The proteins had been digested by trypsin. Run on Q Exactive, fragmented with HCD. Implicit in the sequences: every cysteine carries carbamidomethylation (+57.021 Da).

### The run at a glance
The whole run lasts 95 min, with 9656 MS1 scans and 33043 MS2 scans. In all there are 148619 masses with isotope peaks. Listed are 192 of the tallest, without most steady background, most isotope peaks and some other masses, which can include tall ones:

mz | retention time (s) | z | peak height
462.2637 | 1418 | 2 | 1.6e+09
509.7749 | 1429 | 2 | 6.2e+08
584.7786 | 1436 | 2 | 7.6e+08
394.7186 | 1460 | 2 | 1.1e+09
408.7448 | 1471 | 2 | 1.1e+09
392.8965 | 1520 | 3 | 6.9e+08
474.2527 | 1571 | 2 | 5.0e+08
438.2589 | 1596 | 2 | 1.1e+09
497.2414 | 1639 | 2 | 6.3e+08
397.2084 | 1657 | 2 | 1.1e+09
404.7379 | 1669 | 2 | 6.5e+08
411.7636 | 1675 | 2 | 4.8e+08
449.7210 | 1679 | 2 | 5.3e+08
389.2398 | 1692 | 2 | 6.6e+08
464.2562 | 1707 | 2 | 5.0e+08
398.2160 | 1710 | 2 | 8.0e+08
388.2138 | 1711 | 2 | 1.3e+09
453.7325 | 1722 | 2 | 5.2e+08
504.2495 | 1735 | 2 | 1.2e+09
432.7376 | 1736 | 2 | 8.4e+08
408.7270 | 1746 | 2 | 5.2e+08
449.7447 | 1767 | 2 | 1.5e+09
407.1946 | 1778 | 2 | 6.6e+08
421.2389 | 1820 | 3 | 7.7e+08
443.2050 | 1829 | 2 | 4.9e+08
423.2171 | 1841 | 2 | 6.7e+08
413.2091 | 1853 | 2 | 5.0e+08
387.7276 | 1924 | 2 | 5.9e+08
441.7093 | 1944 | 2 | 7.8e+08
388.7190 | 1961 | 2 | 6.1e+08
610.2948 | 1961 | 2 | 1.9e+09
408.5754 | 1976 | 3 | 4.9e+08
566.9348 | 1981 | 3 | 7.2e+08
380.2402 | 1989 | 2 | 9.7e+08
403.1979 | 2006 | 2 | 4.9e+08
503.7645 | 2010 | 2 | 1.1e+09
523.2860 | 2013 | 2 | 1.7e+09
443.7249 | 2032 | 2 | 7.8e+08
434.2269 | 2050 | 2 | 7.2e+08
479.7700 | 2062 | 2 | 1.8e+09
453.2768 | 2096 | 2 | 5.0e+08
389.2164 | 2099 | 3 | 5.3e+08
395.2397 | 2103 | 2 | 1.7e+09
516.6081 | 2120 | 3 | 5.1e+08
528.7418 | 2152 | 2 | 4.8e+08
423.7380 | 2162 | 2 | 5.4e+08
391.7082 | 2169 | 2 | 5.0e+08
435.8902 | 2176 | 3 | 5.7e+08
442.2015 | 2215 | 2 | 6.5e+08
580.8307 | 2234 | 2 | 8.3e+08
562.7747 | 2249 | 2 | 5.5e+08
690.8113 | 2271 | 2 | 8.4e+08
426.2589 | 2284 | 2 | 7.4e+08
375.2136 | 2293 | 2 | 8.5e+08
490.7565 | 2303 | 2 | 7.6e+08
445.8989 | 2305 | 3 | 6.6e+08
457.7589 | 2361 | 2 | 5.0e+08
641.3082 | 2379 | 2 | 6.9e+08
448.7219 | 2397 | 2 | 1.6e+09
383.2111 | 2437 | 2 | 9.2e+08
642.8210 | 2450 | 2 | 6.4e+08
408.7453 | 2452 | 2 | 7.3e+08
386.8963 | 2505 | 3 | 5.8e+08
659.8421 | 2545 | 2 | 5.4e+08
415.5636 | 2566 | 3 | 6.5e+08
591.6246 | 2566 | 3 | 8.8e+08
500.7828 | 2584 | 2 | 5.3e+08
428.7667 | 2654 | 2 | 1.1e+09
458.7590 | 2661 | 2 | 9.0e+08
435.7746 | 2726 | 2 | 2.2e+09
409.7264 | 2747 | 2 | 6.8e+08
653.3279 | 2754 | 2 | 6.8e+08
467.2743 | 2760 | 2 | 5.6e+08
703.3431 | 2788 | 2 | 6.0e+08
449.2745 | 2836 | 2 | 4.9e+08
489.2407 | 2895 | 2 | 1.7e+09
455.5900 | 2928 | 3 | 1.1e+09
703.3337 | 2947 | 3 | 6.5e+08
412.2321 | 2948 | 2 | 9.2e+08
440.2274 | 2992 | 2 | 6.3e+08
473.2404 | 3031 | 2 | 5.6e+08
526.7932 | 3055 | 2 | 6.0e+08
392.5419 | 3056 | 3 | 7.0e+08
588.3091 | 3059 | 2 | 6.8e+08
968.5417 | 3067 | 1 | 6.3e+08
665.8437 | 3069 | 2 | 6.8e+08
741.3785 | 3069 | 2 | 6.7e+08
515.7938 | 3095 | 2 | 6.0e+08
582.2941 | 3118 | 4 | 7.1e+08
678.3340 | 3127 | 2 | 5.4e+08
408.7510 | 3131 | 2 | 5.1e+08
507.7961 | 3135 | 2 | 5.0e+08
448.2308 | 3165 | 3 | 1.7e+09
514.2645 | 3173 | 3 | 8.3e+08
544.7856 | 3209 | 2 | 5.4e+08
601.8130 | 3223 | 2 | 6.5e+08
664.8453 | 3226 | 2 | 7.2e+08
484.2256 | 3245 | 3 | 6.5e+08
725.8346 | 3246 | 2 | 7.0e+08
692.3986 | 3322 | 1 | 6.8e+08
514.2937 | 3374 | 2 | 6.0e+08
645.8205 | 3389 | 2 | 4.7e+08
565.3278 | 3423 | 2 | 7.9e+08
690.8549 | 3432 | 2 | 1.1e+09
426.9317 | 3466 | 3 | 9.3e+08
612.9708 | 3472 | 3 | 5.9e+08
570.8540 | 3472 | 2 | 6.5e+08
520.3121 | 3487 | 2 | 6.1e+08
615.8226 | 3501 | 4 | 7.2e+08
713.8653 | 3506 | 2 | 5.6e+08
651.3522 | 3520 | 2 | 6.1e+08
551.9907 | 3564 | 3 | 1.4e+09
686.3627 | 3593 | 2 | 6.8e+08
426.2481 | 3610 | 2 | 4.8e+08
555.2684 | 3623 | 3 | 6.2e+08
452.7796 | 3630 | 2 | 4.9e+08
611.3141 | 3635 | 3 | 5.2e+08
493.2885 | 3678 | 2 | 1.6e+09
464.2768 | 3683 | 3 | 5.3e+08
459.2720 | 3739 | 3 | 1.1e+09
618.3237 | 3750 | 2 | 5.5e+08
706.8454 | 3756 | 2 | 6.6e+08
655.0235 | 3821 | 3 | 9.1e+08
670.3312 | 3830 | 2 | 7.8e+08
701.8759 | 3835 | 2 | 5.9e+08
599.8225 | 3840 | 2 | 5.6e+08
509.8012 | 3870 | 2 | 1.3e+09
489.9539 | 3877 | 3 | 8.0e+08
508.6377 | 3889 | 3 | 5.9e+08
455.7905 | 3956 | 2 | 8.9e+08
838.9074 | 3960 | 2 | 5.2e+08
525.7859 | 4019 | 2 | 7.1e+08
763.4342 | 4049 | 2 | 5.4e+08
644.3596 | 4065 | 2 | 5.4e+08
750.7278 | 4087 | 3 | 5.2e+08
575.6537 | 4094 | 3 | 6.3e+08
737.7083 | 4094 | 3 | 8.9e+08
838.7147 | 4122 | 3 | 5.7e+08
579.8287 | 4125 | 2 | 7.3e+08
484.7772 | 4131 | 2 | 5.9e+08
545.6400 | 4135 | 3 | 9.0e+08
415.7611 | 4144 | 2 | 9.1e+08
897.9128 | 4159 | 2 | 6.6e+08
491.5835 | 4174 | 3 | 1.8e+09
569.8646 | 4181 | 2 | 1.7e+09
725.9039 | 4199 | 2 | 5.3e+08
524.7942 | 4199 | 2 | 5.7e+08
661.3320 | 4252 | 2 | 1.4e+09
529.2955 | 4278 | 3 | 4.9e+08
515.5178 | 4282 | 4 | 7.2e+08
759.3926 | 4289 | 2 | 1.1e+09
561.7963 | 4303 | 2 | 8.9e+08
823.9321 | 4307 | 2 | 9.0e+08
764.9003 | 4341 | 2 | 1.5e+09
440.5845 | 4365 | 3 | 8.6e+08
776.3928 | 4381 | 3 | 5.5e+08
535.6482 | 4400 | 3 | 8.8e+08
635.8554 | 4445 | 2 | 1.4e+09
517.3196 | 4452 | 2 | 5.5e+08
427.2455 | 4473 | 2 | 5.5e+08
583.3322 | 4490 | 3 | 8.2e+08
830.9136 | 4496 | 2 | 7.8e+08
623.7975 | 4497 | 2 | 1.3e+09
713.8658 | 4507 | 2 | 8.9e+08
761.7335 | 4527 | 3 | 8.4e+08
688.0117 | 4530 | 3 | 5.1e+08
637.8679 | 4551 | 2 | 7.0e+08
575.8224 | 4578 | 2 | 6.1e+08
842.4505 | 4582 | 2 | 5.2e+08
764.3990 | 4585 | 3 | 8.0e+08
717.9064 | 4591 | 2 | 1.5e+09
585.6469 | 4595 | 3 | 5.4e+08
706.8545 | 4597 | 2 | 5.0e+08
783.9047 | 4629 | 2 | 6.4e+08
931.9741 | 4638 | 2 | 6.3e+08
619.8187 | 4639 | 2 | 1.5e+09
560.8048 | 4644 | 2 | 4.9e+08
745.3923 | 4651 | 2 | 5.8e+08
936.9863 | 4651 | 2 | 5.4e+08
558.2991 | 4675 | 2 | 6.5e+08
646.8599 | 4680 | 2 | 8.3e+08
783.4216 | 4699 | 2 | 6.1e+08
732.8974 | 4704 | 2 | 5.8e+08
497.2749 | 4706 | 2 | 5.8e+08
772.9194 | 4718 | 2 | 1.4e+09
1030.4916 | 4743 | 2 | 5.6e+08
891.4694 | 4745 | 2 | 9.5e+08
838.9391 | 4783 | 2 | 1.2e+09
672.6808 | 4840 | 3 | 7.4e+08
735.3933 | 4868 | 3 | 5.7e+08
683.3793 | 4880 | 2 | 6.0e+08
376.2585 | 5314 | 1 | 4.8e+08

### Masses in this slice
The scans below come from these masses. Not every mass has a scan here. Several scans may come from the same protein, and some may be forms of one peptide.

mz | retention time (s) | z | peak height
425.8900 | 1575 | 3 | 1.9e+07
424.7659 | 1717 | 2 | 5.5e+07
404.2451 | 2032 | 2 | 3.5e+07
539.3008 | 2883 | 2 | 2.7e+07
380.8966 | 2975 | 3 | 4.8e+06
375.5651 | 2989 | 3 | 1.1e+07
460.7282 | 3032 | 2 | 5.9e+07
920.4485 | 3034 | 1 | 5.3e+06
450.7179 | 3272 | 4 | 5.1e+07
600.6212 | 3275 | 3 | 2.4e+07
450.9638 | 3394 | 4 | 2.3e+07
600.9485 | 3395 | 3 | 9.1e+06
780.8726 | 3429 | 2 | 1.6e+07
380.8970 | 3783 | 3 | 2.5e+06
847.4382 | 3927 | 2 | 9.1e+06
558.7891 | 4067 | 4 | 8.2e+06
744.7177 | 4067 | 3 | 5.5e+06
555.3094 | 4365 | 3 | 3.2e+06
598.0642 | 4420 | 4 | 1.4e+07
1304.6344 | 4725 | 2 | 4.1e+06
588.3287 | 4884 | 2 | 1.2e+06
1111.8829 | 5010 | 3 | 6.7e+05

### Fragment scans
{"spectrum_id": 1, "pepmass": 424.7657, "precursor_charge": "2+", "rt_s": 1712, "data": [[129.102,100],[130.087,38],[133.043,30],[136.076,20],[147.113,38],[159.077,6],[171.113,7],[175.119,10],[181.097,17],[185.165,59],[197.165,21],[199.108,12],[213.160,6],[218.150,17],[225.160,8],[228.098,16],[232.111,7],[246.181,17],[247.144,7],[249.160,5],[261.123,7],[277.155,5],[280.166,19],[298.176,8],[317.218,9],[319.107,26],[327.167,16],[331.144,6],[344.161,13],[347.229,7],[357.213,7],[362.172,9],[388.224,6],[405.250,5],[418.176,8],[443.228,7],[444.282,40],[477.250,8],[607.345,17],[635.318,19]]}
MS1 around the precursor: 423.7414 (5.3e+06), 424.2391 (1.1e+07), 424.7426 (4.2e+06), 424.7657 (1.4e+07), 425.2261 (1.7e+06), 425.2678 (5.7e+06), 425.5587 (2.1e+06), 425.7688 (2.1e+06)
Proposed sequence: KIYPTVK
Chance of being right: 99%
Also possible: none in contention
Fragment assignments: 147.113 (y1 +K) | 246.181 (y2 +V) | 347.229 (y3 +T) | 444.282 (y4 +P) | 607.345 (y5 +Y) | 405.250 (b3 +KIY) | 129.102 (y1-H2O) | 130.087 (y1-NH3) | 225.160 (b2-NH3) | 388.224 (b3-NH3) | 280.166 (int. PTV-H2O) | 298.176 (int. PTV) | 344.161 (int. YPT-H2O) | 362.172 (int. YPT) | 136.076 (immonium Y)

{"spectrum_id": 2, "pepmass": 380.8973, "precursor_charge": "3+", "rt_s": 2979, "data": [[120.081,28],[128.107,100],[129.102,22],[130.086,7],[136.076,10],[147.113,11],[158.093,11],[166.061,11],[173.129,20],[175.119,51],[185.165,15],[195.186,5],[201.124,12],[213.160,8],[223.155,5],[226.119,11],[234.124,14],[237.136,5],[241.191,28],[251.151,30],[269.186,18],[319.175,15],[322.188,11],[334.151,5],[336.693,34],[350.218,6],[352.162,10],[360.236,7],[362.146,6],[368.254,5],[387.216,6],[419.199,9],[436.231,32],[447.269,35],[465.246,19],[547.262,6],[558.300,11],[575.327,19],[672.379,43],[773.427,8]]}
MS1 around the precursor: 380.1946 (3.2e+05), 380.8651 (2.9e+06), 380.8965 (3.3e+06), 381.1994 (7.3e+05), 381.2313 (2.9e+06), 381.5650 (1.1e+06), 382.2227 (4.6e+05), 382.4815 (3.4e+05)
Proposed sequence: (+42.01)-IIVTPQSGKR
Chance of being right: 85%
Also possible: another sequence or form 15%
Fragment assignments: 175.119 (y1 +R) | 360.236 (y3 +GK) | 447.269 (y4 +S) | 575.327 (y5 +Q) | 672.379 (y6 +P) | 336.693 (y6++) | 773.427 (y7 +T) | 387.216 (y7++) | 269.186 (b2 +(+42.01)-II) | 368.254 (b3 +V) | 158.093 (y1-NH3) | 558.300 (y5-NH3) | 128.107 (a1) | 241.191 (a2) | 173.129 (int. VT-CO) | 185.165 (int. IV-CO) | 201.124 (int. VT) | 213.160 (int. IV) | 226.119 (int. PQ)

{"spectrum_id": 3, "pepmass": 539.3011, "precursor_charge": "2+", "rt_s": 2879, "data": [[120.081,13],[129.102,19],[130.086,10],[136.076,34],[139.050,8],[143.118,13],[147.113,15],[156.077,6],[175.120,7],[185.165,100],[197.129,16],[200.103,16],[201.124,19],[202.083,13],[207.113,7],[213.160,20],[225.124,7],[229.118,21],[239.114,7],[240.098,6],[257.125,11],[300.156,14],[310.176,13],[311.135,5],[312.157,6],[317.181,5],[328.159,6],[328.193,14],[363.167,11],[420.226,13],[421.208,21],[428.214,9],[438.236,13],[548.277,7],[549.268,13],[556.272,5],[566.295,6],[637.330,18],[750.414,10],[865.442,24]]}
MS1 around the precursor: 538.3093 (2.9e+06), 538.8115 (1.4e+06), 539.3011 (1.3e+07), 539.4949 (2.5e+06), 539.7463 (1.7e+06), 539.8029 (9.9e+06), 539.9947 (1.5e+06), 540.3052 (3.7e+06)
Proposed sequence: LVDLAQQYK
Chance of being right: 99%
Also possible: none in contention
Fragment assignments: 147.113 (y1 +K) | 310.176 (y2 +Y) | 438.236 (y3 +Q) | 566.295 (y4 +Q) | 637.330 (y5 +A) | 750.414 (y6 +L) | 865.442 (y7 +D) | 213.160 (b2 +LV) | 129.102 (y1-H2O) | 130.086 (y1-NH3) | 420.226 (y3-H2O) | 421.208 (y3-NH3) | 549.268 (y4-NH3) | 185.165 (a2) | 200.103 (int. AQ) | 201.124 (int. DL-CO) | 229.118 (int. DL) | 257.125 (int. QQ) | 300.156 (int. DLA) | 428.214 (int. DLAQ) | 136.076 (immonium Y)

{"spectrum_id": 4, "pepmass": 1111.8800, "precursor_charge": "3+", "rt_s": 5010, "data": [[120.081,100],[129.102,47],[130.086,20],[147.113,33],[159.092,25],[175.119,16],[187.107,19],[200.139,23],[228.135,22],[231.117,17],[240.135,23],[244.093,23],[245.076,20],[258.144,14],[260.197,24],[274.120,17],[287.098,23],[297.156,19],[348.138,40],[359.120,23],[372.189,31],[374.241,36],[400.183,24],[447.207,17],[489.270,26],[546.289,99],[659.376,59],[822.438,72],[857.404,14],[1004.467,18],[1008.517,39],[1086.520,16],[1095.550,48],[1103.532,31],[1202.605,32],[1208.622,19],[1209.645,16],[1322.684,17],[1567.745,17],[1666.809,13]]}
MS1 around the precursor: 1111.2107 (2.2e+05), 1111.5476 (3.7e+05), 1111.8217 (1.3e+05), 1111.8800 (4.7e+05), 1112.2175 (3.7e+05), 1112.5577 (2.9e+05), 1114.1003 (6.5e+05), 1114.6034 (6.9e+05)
Proposed sequence: EKNIDQEFVVMFSVVDENLSWYLGDNIK selected as M+2
Chance of being right: 95%
Also possible: none in contention
Fragment assignments: 147.113 (y1 +K) | 260.197 (y2 +I) | 374.241 (y3 +N) | 489.270 (y4 +D) | 546.289 (y5 +G) | 659.376 (y6 +L) | 822.438 (y7 +Y) | 1008.517 (y8 +W) | 1095.550 (y9 +S) | 1208.622 (y10 +L) | 1322.684 (y11 +N) | 258.144 (b2 +EK) | 372.189 (b3 +N) | 857.404 (b7) | 1004.467 (b8 +F) | 1103.532 (b9 +V) | 1202.605 (b10 +V) | 1567.745 (b13 +MFS) | 1666.809 (b14 +V) | 129.102 (y1-H2O) | 130.086 (y1-NH3) | 240.135 (b2-H2O) | 1086.520 (b9-NH3) | 187.107 (int. SV) | 200.139 (int. NI-CO) | 228.135 (int. NI) | 231.117 (int. VM) | 244.093 (int. DQ) | 245.076 (int. DE) | 274.120 (int. SW) | 287.098 (int. GDN) | 359.120 (int. DEN) | 400.183 (int. LGDN) | 120.081 (immonium F) | 159.092 (immonium W)

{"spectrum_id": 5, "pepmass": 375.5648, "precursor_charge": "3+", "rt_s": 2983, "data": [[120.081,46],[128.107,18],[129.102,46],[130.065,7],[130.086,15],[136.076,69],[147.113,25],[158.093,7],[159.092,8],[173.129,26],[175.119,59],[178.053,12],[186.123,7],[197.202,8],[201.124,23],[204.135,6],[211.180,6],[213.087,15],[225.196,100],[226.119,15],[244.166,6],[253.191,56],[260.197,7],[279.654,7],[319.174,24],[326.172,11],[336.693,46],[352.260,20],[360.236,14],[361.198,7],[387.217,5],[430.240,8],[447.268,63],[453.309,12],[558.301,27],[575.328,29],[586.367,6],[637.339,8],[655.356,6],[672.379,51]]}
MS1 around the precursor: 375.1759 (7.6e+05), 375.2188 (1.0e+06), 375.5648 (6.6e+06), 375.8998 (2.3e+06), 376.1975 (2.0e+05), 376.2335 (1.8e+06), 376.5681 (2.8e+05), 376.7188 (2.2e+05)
Relative to scan 2, this peptide measures about 16.00 Da lighter. Recurring here: scan 2's y1, y3, y4, y5, y6, y6++ and y7++. Shifted by that mass: scan 2's b2 to 253.191, b3 to 352.260.
Proposed sequence: (+26.02)-IIVTPQSGKR
Chance of being right: 85%
Also possible: another sequence or form 15%
Fragment assignments: 175.119 (y1 +R) | 360.236 (y3 +GK) | 447.268 (y4 +S) | 575.328 (y5 +Q) | 672.379 (y6 +P) | 336.693 (y6++) | 387.217 (y7++ +T) | 253.191 (b2 +(+26.02)-II) | 352.260 (b3 +V) | 453.309 (b4 +T) | 158.093 (y1-NH3) | 430.240 (y4-NH3) | 558.301 (y5-NH3) | 279.654 (y5-NH3++) | 655.356 (y6-NH3) | 225.196 (a2) | 173.129 (int. VT-CO) | 186.123 (int. GK) | 201.124 (int. VT) | 226.119 (int. PQ)

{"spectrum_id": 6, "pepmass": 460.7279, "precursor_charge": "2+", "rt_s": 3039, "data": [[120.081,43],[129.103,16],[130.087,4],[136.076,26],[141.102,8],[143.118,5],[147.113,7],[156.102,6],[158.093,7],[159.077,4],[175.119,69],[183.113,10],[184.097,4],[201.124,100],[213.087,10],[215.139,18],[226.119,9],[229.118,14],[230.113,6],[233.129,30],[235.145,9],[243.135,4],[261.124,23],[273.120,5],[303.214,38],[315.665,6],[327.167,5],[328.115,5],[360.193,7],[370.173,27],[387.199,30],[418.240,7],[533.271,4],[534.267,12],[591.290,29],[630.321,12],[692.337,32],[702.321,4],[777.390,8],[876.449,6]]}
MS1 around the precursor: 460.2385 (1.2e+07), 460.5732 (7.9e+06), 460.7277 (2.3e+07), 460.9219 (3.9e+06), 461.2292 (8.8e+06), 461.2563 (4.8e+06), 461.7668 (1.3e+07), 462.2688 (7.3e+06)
Proposed sequence: DLTGFPDR
Chance of being right: 99%
Also possible: none in contention
Fragment assignments: 175.119 (y1 +R) | 387.199 (y3 +PD) | 534.267 (y4 +F) | 591.290 (y5 +G) | 692.337 (y6 +T) | 229.118 (b2 +DL) | 158.093 (y1-NH3) | 273.120 (y2-NH3) | 370.173 (y3-NH3) | 201.124 (a2) | 159.077 (int. TG) | 213.087 (int. PD) | 215.139 (int. LT) | 120.081 (immonium F)

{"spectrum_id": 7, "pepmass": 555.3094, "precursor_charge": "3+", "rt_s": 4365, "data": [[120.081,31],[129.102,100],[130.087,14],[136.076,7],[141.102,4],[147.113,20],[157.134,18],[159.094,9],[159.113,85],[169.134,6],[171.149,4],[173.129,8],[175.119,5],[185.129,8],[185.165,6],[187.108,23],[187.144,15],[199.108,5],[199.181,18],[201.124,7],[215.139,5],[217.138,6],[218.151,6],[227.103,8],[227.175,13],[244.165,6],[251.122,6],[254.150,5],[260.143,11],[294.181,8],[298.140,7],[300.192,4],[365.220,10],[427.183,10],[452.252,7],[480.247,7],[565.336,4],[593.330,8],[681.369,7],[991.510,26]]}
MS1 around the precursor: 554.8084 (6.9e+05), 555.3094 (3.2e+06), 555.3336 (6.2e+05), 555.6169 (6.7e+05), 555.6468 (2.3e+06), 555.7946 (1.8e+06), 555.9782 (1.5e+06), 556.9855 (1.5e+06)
Proposed sequence: SVLLMKPEAELSAFK selected as M+1
Chance of being right: 99%
Also possible: none in contention
Fragment assignments: 147.113 (y1 +K) | 294.181 (y2 +F) | 365.220 (y3 +A) | 452.252 (y4 +S) | 565.336 (y5 +L) | 991.510 (y9) | 187.108 (b2 +SV) | 300.192 (b3 +L) | 129.102 (y1-H2O) | 130.087 (y1-NH3) | 159.113 (a2) | 173.129 (int. LS-CO) | 199.108 (int. PE-CO) | 199.181 (int. LL-CO) | 201.124 (int. LS) | 227.103 (int. PE) | 227.175 (int. LL) | 260.143 (int. MK) | 298.140 (int. PEA) | 427.183 (int. PEAE) | 120.081 (immonium F)

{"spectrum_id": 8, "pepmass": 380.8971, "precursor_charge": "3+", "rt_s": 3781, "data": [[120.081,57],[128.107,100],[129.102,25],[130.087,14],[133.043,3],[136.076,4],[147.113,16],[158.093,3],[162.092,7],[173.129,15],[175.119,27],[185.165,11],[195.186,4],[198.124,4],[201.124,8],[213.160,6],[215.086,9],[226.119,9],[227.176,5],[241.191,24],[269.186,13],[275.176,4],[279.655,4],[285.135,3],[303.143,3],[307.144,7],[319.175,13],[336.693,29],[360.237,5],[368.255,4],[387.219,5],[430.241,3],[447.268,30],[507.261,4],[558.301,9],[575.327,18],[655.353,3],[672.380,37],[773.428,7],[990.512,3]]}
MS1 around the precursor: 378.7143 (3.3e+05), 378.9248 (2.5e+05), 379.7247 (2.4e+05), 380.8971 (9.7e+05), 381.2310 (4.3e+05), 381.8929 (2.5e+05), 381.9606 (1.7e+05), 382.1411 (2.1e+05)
Same precursor as scan 2, but 13 min later. The peaks in common include scan 2's y1, y3, y4, y5, y6, y6++, y7 and y7++.
Proposed sequence: (+42.01)-IIVTPQSGKR
Chance of being right: 85%
Also possible: another sequence or form 15%
Fragment assignments: 175.119 (y1 +R) | 360.237 (y3 +GK) | 447.268 (y4 +S) | 575.327 (y5 +Q) | 672.380 (y6 +P) | 336.693 (y6++) | 773.428 (y7 +T) | 387.219 (y7++) | 269.186 (b2 +(+42.01)-II) | 368.255 (b3 +V) | 158.093 (y1-NH3) | 430.241 (y4-NH3) | 558.301 (y5-NH3) | 279.655 (y5-NH3++) | 655.353 (y6-NH3) | 128.107 (a1) | 241.191 (a2) | 173.129 (int. VT-CO) | 185.165 (int. IV-CO) | 198.124 (int. PQ-CO) | 201.124 (int. VT) | 213.160 (int. IV) | 226.119 (int. PQ)

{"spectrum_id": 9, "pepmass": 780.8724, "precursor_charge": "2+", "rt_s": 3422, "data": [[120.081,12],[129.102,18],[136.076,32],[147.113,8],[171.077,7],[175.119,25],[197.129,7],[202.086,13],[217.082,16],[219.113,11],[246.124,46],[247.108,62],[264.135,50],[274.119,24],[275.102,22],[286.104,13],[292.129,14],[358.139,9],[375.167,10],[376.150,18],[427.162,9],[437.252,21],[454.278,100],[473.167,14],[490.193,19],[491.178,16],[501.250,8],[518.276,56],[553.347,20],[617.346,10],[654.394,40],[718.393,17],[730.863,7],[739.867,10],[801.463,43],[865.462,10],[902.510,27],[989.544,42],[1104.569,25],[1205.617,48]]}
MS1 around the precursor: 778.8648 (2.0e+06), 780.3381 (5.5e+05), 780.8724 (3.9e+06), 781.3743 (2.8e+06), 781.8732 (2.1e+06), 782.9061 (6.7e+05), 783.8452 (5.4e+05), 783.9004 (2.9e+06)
Proposed sequence: QYTDSTFTVPVM(+15.99)R
Chance of being right: 99%
Also possible: none in contention
Fragment assignments: 175.119 (y1 +R) | 518.276 (y4 +PVM(+15.99)) | 617.346 (y5 +V) | 718.393 (y6 +T) | 865.462 (y7 +F) | 292.129 (b2 +QY) | 454.278 (y4-CH4SO) | 501.250 (y4-NH3) | 553.347 (y5-CH4SO) | 654.394 (y6-CH4SO) | 801.463 (y7-CH4SO) | 902.510 (y8-CH4SO) | 989.544 (y9-CH4SO) | 1104.569 (y10-CH4SO) | 1205.617 (y11-CH4SO) | 274.119 (b2-H2O) | 275.102 (b2-NH3) | 375.167 (b3-H2O) | 376.150 (b3-NH3) | 490.193 (b4-H2O) | 491.178 (b4-NH3) | 264.135 (a2) | 120.081 (immonium F) | 136.076 (immonium Y)

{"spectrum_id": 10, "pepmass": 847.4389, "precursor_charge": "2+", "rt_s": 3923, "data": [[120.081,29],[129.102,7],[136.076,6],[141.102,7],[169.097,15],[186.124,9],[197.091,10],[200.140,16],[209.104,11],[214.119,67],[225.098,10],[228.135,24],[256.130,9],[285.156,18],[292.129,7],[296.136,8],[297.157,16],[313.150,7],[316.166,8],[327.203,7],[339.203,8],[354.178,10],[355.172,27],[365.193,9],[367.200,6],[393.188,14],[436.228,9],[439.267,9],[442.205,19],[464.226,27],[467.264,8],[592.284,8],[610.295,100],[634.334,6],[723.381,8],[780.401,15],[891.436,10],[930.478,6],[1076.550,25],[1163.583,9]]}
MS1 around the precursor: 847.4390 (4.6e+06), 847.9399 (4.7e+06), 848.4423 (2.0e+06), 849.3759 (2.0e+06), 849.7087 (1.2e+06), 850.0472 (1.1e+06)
Proposed sequence: VNLGFSPAQGLPASHAQ
Chance of being right: 99%
Also possible: none in contention
Fragment assignments: 355.172 (y3 +HAQ) | 442.205 (y4 +S) | 610.295 (y6 +PA) | 723.381 (y7 +L) | 780.401 (y8 +G) | 1076.550 (y11 +PAQ) | 1163.583 (y12 +S) | 214.119 (b2 +VN) | 327.203 (b3 +L) | 592.284 (y6-H2O) | 891.436 (y9-NH3) | 197.091 (b2-NH3) | 367.200 (b4-NH3) | 186.124 (a2) | 141.102 (int. PA-CO) | 169.097 (int. PA) | 200.140 (int. NL-CO) | 209.104 (int. HA) | 225.098 (int. SH) | 228.135 (int. NL) | 256.130 (int. SPA) | 285.156 (int. NLG) | 292.129 (int. GFS) | 296.136 (int. ASH) | 297.157 (int. PAQ) | 339.203 (int. GLPA) | 354.178 (int. PAQG) | 393.188 (int. PASH) | 464.226 (int. PASHA) | 467.264 (int. PAQGL) | 120.081 (immonium F)

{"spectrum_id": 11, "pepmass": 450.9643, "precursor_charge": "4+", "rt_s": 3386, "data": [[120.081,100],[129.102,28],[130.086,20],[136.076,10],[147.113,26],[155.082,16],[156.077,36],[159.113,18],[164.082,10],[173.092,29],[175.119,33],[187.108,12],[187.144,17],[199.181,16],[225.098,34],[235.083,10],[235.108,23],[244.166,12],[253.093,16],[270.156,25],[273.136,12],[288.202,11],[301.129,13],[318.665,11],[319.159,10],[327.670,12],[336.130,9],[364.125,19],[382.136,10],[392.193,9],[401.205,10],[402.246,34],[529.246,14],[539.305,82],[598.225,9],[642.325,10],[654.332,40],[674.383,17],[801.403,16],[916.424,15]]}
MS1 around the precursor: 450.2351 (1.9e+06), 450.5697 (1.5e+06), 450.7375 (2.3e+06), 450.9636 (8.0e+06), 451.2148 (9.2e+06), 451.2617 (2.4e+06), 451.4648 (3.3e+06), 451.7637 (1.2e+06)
Proposed sequence: AEDHFSVVDFN(+0.98)HNIR
Chance of being right: 99%
Also possible: none in contention
Fragment assignments: 175.119 (y1 +R) | 288.202 (y2 +I) | 402.246 (y3 +N) | 539.305 (y4 +H) | 270.156 (y4++) | 654.332 (y5 +N(+0.98)) | 327.670 (y5++) | 801.403 (y6 +F) | 401.205 (y6++) | 916.424 (y7 +D) | 319.159 (y5-NH3++) | 173.092 (a2) | 159.113 (int. SV-CO) | 187.108 (int. SV) | 225.098 (int. DH-CO) | 235.108 (int. FS) | 253.093 (int. DH) | 364.125 (int. EDH-H2O) | 382.136 (int. EDH) | 120.081 (immonium F)

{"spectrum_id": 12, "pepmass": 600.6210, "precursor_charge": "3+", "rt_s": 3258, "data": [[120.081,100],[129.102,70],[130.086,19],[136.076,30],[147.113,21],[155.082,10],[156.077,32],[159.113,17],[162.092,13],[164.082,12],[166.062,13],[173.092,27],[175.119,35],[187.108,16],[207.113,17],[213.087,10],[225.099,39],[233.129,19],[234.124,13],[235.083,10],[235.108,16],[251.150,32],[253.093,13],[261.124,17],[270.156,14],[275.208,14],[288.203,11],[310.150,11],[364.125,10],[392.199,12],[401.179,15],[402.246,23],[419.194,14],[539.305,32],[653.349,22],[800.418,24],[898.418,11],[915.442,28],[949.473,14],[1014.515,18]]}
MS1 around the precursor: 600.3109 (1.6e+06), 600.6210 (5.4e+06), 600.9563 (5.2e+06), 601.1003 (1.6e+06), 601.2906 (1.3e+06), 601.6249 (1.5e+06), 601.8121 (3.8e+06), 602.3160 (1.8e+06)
Compared with scan 11, the neutral mass is about 0.99 Da lighter. The peaks in common include scan 11's y1, y2, y3, y4 and y4++. Moved by the same mass: that scan's y5 to 653.349, y6 to 800.418, y7 to 915.442.
Proposed sequence: AEDHFSVVDFNHNIR
Chance of being right: 99%
Also possible: none in contention
Fragment assignments: 175.119 (y1 +R) | 288.203 (y2 +I) | 402.246 (y3 +N) | 539.305 (y4 +H) | 270.156 (y4++) | 653.349 (y5 +N) | 800.418 (y6 +F) | 915.442 (y7 +D) | 1014.515 (y8 +V) | 392.199 (y6-NH3++) | 898.418 (y7-NH3) | 173.092 (a2) | 159.113 (int. SV-CO) | 187.108 (int. SV) | 207.113 (int. FS-CO) | 225.099 (int. DH-CO) | 235.108 (int. FS) | 253.093 (int. DH) | 120.081 (immonium F)

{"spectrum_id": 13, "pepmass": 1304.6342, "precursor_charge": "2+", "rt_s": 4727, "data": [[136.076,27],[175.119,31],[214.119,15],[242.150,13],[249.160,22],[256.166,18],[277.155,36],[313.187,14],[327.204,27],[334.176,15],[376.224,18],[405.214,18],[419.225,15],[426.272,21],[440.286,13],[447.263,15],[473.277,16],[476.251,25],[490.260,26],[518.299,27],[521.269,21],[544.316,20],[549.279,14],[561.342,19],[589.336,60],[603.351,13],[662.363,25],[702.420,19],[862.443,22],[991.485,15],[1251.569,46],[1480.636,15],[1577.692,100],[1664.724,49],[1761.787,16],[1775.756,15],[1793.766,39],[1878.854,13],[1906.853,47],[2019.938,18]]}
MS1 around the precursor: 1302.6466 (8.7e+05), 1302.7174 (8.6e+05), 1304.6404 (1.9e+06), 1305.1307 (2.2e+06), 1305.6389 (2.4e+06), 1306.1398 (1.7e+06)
Proposed sequence: LYVAAAIIESPGGDMEEAELTSWR
Chance of being right: 99%
Also possible: none in contention
Fragment assignments: 175.119 (y1 +R) | 549.279 (y4 +TSW) | 662.363 (y5 +L) | 862.443 (y7 +AE) | 991.485 (y8 +E) | 1251.569 (y10 +ME) | 1480.636 (y13 +GGD) | 1577.692 (y14 +P) | 1664.724 (y15 +S) | 1793.766 (y16 +E) | 1906.853 (y17 +I) | 2019.938 (y18 +I) | 277.155 (b2 +LY) | 376.224 (b3 +V) | 447.263 (b4 +A) | 518.299 (b5 +A) | 589.336 (b6 +A) | 702.420 (b7 +I) | 1775.756 (y16-H2O) | 249.160 (a2) | 561.342 (a6) | 214.119 (int. AAA) | 242.150 (int. VAA) | 256.166 (int. AAI) | 313.187 (int. VAAA) | 327.204 (int. AAAI) | 334.176 (int. YVA) | 405.214 (int. YVAA) | 136.076 (immonium Y)

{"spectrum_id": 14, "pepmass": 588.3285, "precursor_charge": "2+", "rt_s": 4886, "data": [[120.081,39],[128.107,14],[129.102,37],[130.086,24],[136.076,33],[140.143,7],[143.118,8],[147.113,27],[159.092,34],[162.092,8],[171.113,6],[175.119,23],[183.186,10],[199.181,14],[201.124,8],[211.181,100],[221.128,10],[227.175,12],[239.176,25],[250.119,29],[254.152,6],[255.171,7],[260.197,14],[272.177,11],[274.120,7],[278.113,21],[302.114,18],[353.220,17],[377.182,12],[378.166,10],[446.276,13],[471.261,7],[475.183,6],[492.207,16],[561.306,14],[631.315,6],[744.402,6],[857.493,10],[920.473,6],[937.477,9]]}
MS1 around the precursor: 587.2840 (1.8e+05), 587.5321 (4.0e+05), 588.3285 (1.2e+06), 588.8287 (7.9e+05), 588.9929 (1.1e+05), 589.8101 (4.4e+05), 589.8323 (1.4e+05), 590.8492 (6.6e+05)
Proposed sequence: (+26.02)-VLNYVDWIK
Chance of being right: 90%
Also possible: none in contention
Fragment assignments: 147.113 (y1 +K) | 260.197 (y2 +I) | 446.276 (y3 +W) | 561.306 (y4 +D) | 937.477 (y7 +NYV) | 239.176 (b2 +(+26.02)-VL) | 353.220 (b3 +N) | 129.102 (y1-H2O) | 130.086 (y1-NH3) | 211.181 (a2) | 250.119 (int. NY-CO) | 274.120 (int. DW-CO) | 278.113 (int. NY) | 302.114 (int. DW) | 377.182 (int. NYV) | 378.166 (int. YVD) | 492.207 (int. NYVD) | 136.076 (immonium Y) | 159.092 (immonium W)

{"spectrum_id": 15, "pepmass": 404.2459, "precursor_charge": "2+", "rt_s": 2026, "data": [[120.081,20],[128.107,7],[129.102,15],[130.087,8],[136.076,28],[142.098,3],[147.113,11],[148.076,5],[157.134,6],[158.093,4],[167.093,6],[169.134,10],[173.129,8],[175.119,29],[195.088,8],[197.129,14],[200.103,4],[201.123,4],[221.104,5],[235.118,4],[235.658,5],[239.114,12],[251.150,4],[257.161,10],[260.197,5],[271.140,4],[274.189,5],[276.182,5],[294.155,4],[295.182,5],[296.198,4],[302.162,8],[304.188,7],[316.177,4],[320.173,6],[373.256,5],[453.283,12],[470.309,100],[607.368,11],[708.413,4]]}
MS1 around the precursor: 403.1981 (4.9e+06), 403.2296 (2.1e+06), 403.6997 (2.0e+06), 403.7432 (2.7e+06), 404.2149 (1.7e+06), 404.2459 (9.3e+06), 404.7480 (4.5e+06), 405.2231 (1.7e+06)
Proposed sequence: VTHPVVR
Chance of being right: 99%
Also possible: none in contention
Fragment assignments: 175.119 (y1 +R) | 274.189 (y2 +V) | 373.256 (y3 +V) | 470.309 (y4 +P) | 235.658 (y4++) | 607.368 (y5 +H) | 304.188 (y5++) | 708.413 (y6 +T) | 201.123 (b2 +VT) | 158.093 (y1-NH3) | 257.161 (y2-NH3) | 453.283 (y4-NH3) | 320.173 (b3-H2O) | 173.129 (a2) | 169.134 (int. PV-CO) | 197.129 (int. PV) | 221.104 (int. TH-H2O) | 235.118 (int. HP) | 239.114 (int. TH) | 296.198 (int. PVV)

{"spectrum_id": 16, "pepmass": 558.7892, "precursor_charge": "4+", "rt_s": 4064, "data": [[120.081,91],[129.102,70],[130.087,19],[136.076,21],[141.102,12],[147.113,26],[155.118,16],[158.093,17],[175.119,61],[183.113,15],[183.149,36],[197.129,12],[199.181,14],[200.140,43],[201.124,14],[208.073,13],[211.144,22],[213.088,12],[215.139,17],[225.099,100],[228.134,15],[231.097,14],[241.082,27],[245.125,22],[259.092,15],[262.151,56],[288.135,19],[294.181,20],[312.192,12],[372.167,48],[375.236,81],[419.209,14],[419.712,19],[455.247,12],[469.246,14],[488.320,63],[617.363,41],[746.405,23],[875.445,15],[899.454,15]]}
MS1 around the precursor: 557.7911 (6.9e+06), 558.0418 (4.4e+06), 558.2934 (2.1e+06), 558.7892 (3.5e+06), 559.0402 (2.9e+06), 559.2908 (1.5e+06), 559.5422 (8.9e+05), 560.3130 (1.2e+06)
Proposed sequence: SHFFGNKVPLTEEEELLSR
Chance of being right: 99%
Also possible: none in contention
Fragment assignments: 175.119 (y1 +R) | 262.151 (y2 +S) | 375.236 (y3 +L) | 488.320 (y4 +L) | 617.363 (y5 +E) | 746.405 (y6 +E) | 875.445 (y7 +E) | 225.099 (b2 +SH) | 372.167 (b3 +F) | 158.093 (y1-NH3) | 245.125 (y2-NH3) | 899.454 (b8-H2O) | 183.113 (int. LS-H2O) | 183.149 (int. PL-CO) | 197.129 (int. VP) | 201.124 (int. LS) | 211.144 (int. PL) | 213.088 (int. TE-H2O) | 215.139 (int. LT) | 231.097 (int. TE) | 241.082 (int. EE-H2O) | 259.092 (int. EE) | 294.181 (int. PLT-H2O) | 312.192 (int. PLT) | 120.081 (immonium F)

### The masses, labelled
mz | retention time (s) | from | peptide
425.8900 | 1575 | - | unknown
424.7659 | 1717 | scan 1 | KIYPTVK
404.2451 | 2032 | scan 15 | VTHPVVR
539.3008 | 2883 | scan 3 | LVDLAQQYK
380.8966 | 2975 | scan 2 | (+42.01)-IIVTPQSGKR
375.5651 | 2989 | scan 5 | (+26.02)-IIVTPQSGKR
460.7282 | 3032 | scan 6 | DLTGFPDR
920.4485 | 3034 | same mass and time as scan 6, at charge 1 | DLTGFPDR
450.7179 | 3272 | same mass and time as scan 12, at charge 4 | AEDHFSVVDFNHNIR
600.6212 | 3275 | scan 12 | AEDHFSVVDFNHNIR
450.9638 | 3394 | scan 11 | AEDHFSVVDFN(+0.98)HNIR
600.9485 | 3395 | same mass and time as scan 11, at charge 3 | AEDHFSVVDFN(+0.98)HNIR
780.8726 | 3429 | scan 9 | QYTDSTFTVPVM(+15.99)R
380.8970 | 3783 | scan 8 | (+42.01)-IIVTPQSGKR
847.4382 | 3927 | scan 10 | VNLGFSPAQGLPASHAQ
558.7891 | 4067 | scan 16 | SHFFGNKVPLTEEEELLSR
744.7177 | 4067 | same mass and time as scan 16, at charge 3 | SHFFGNKVPLTEEEELLSR
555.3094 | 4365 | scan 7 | SVLLMKPEAELSAFK selected as M+1
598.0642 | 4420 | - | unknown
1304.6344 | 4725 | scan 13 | LYVAAAIIESPGGDMEEAELTSWR
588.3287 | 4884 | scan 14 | (+26.02)-VLNYVDWIK
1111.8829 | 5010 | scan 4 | EKNIDQEFVVMFSVVDENLSWYLGDNIK selected as M+2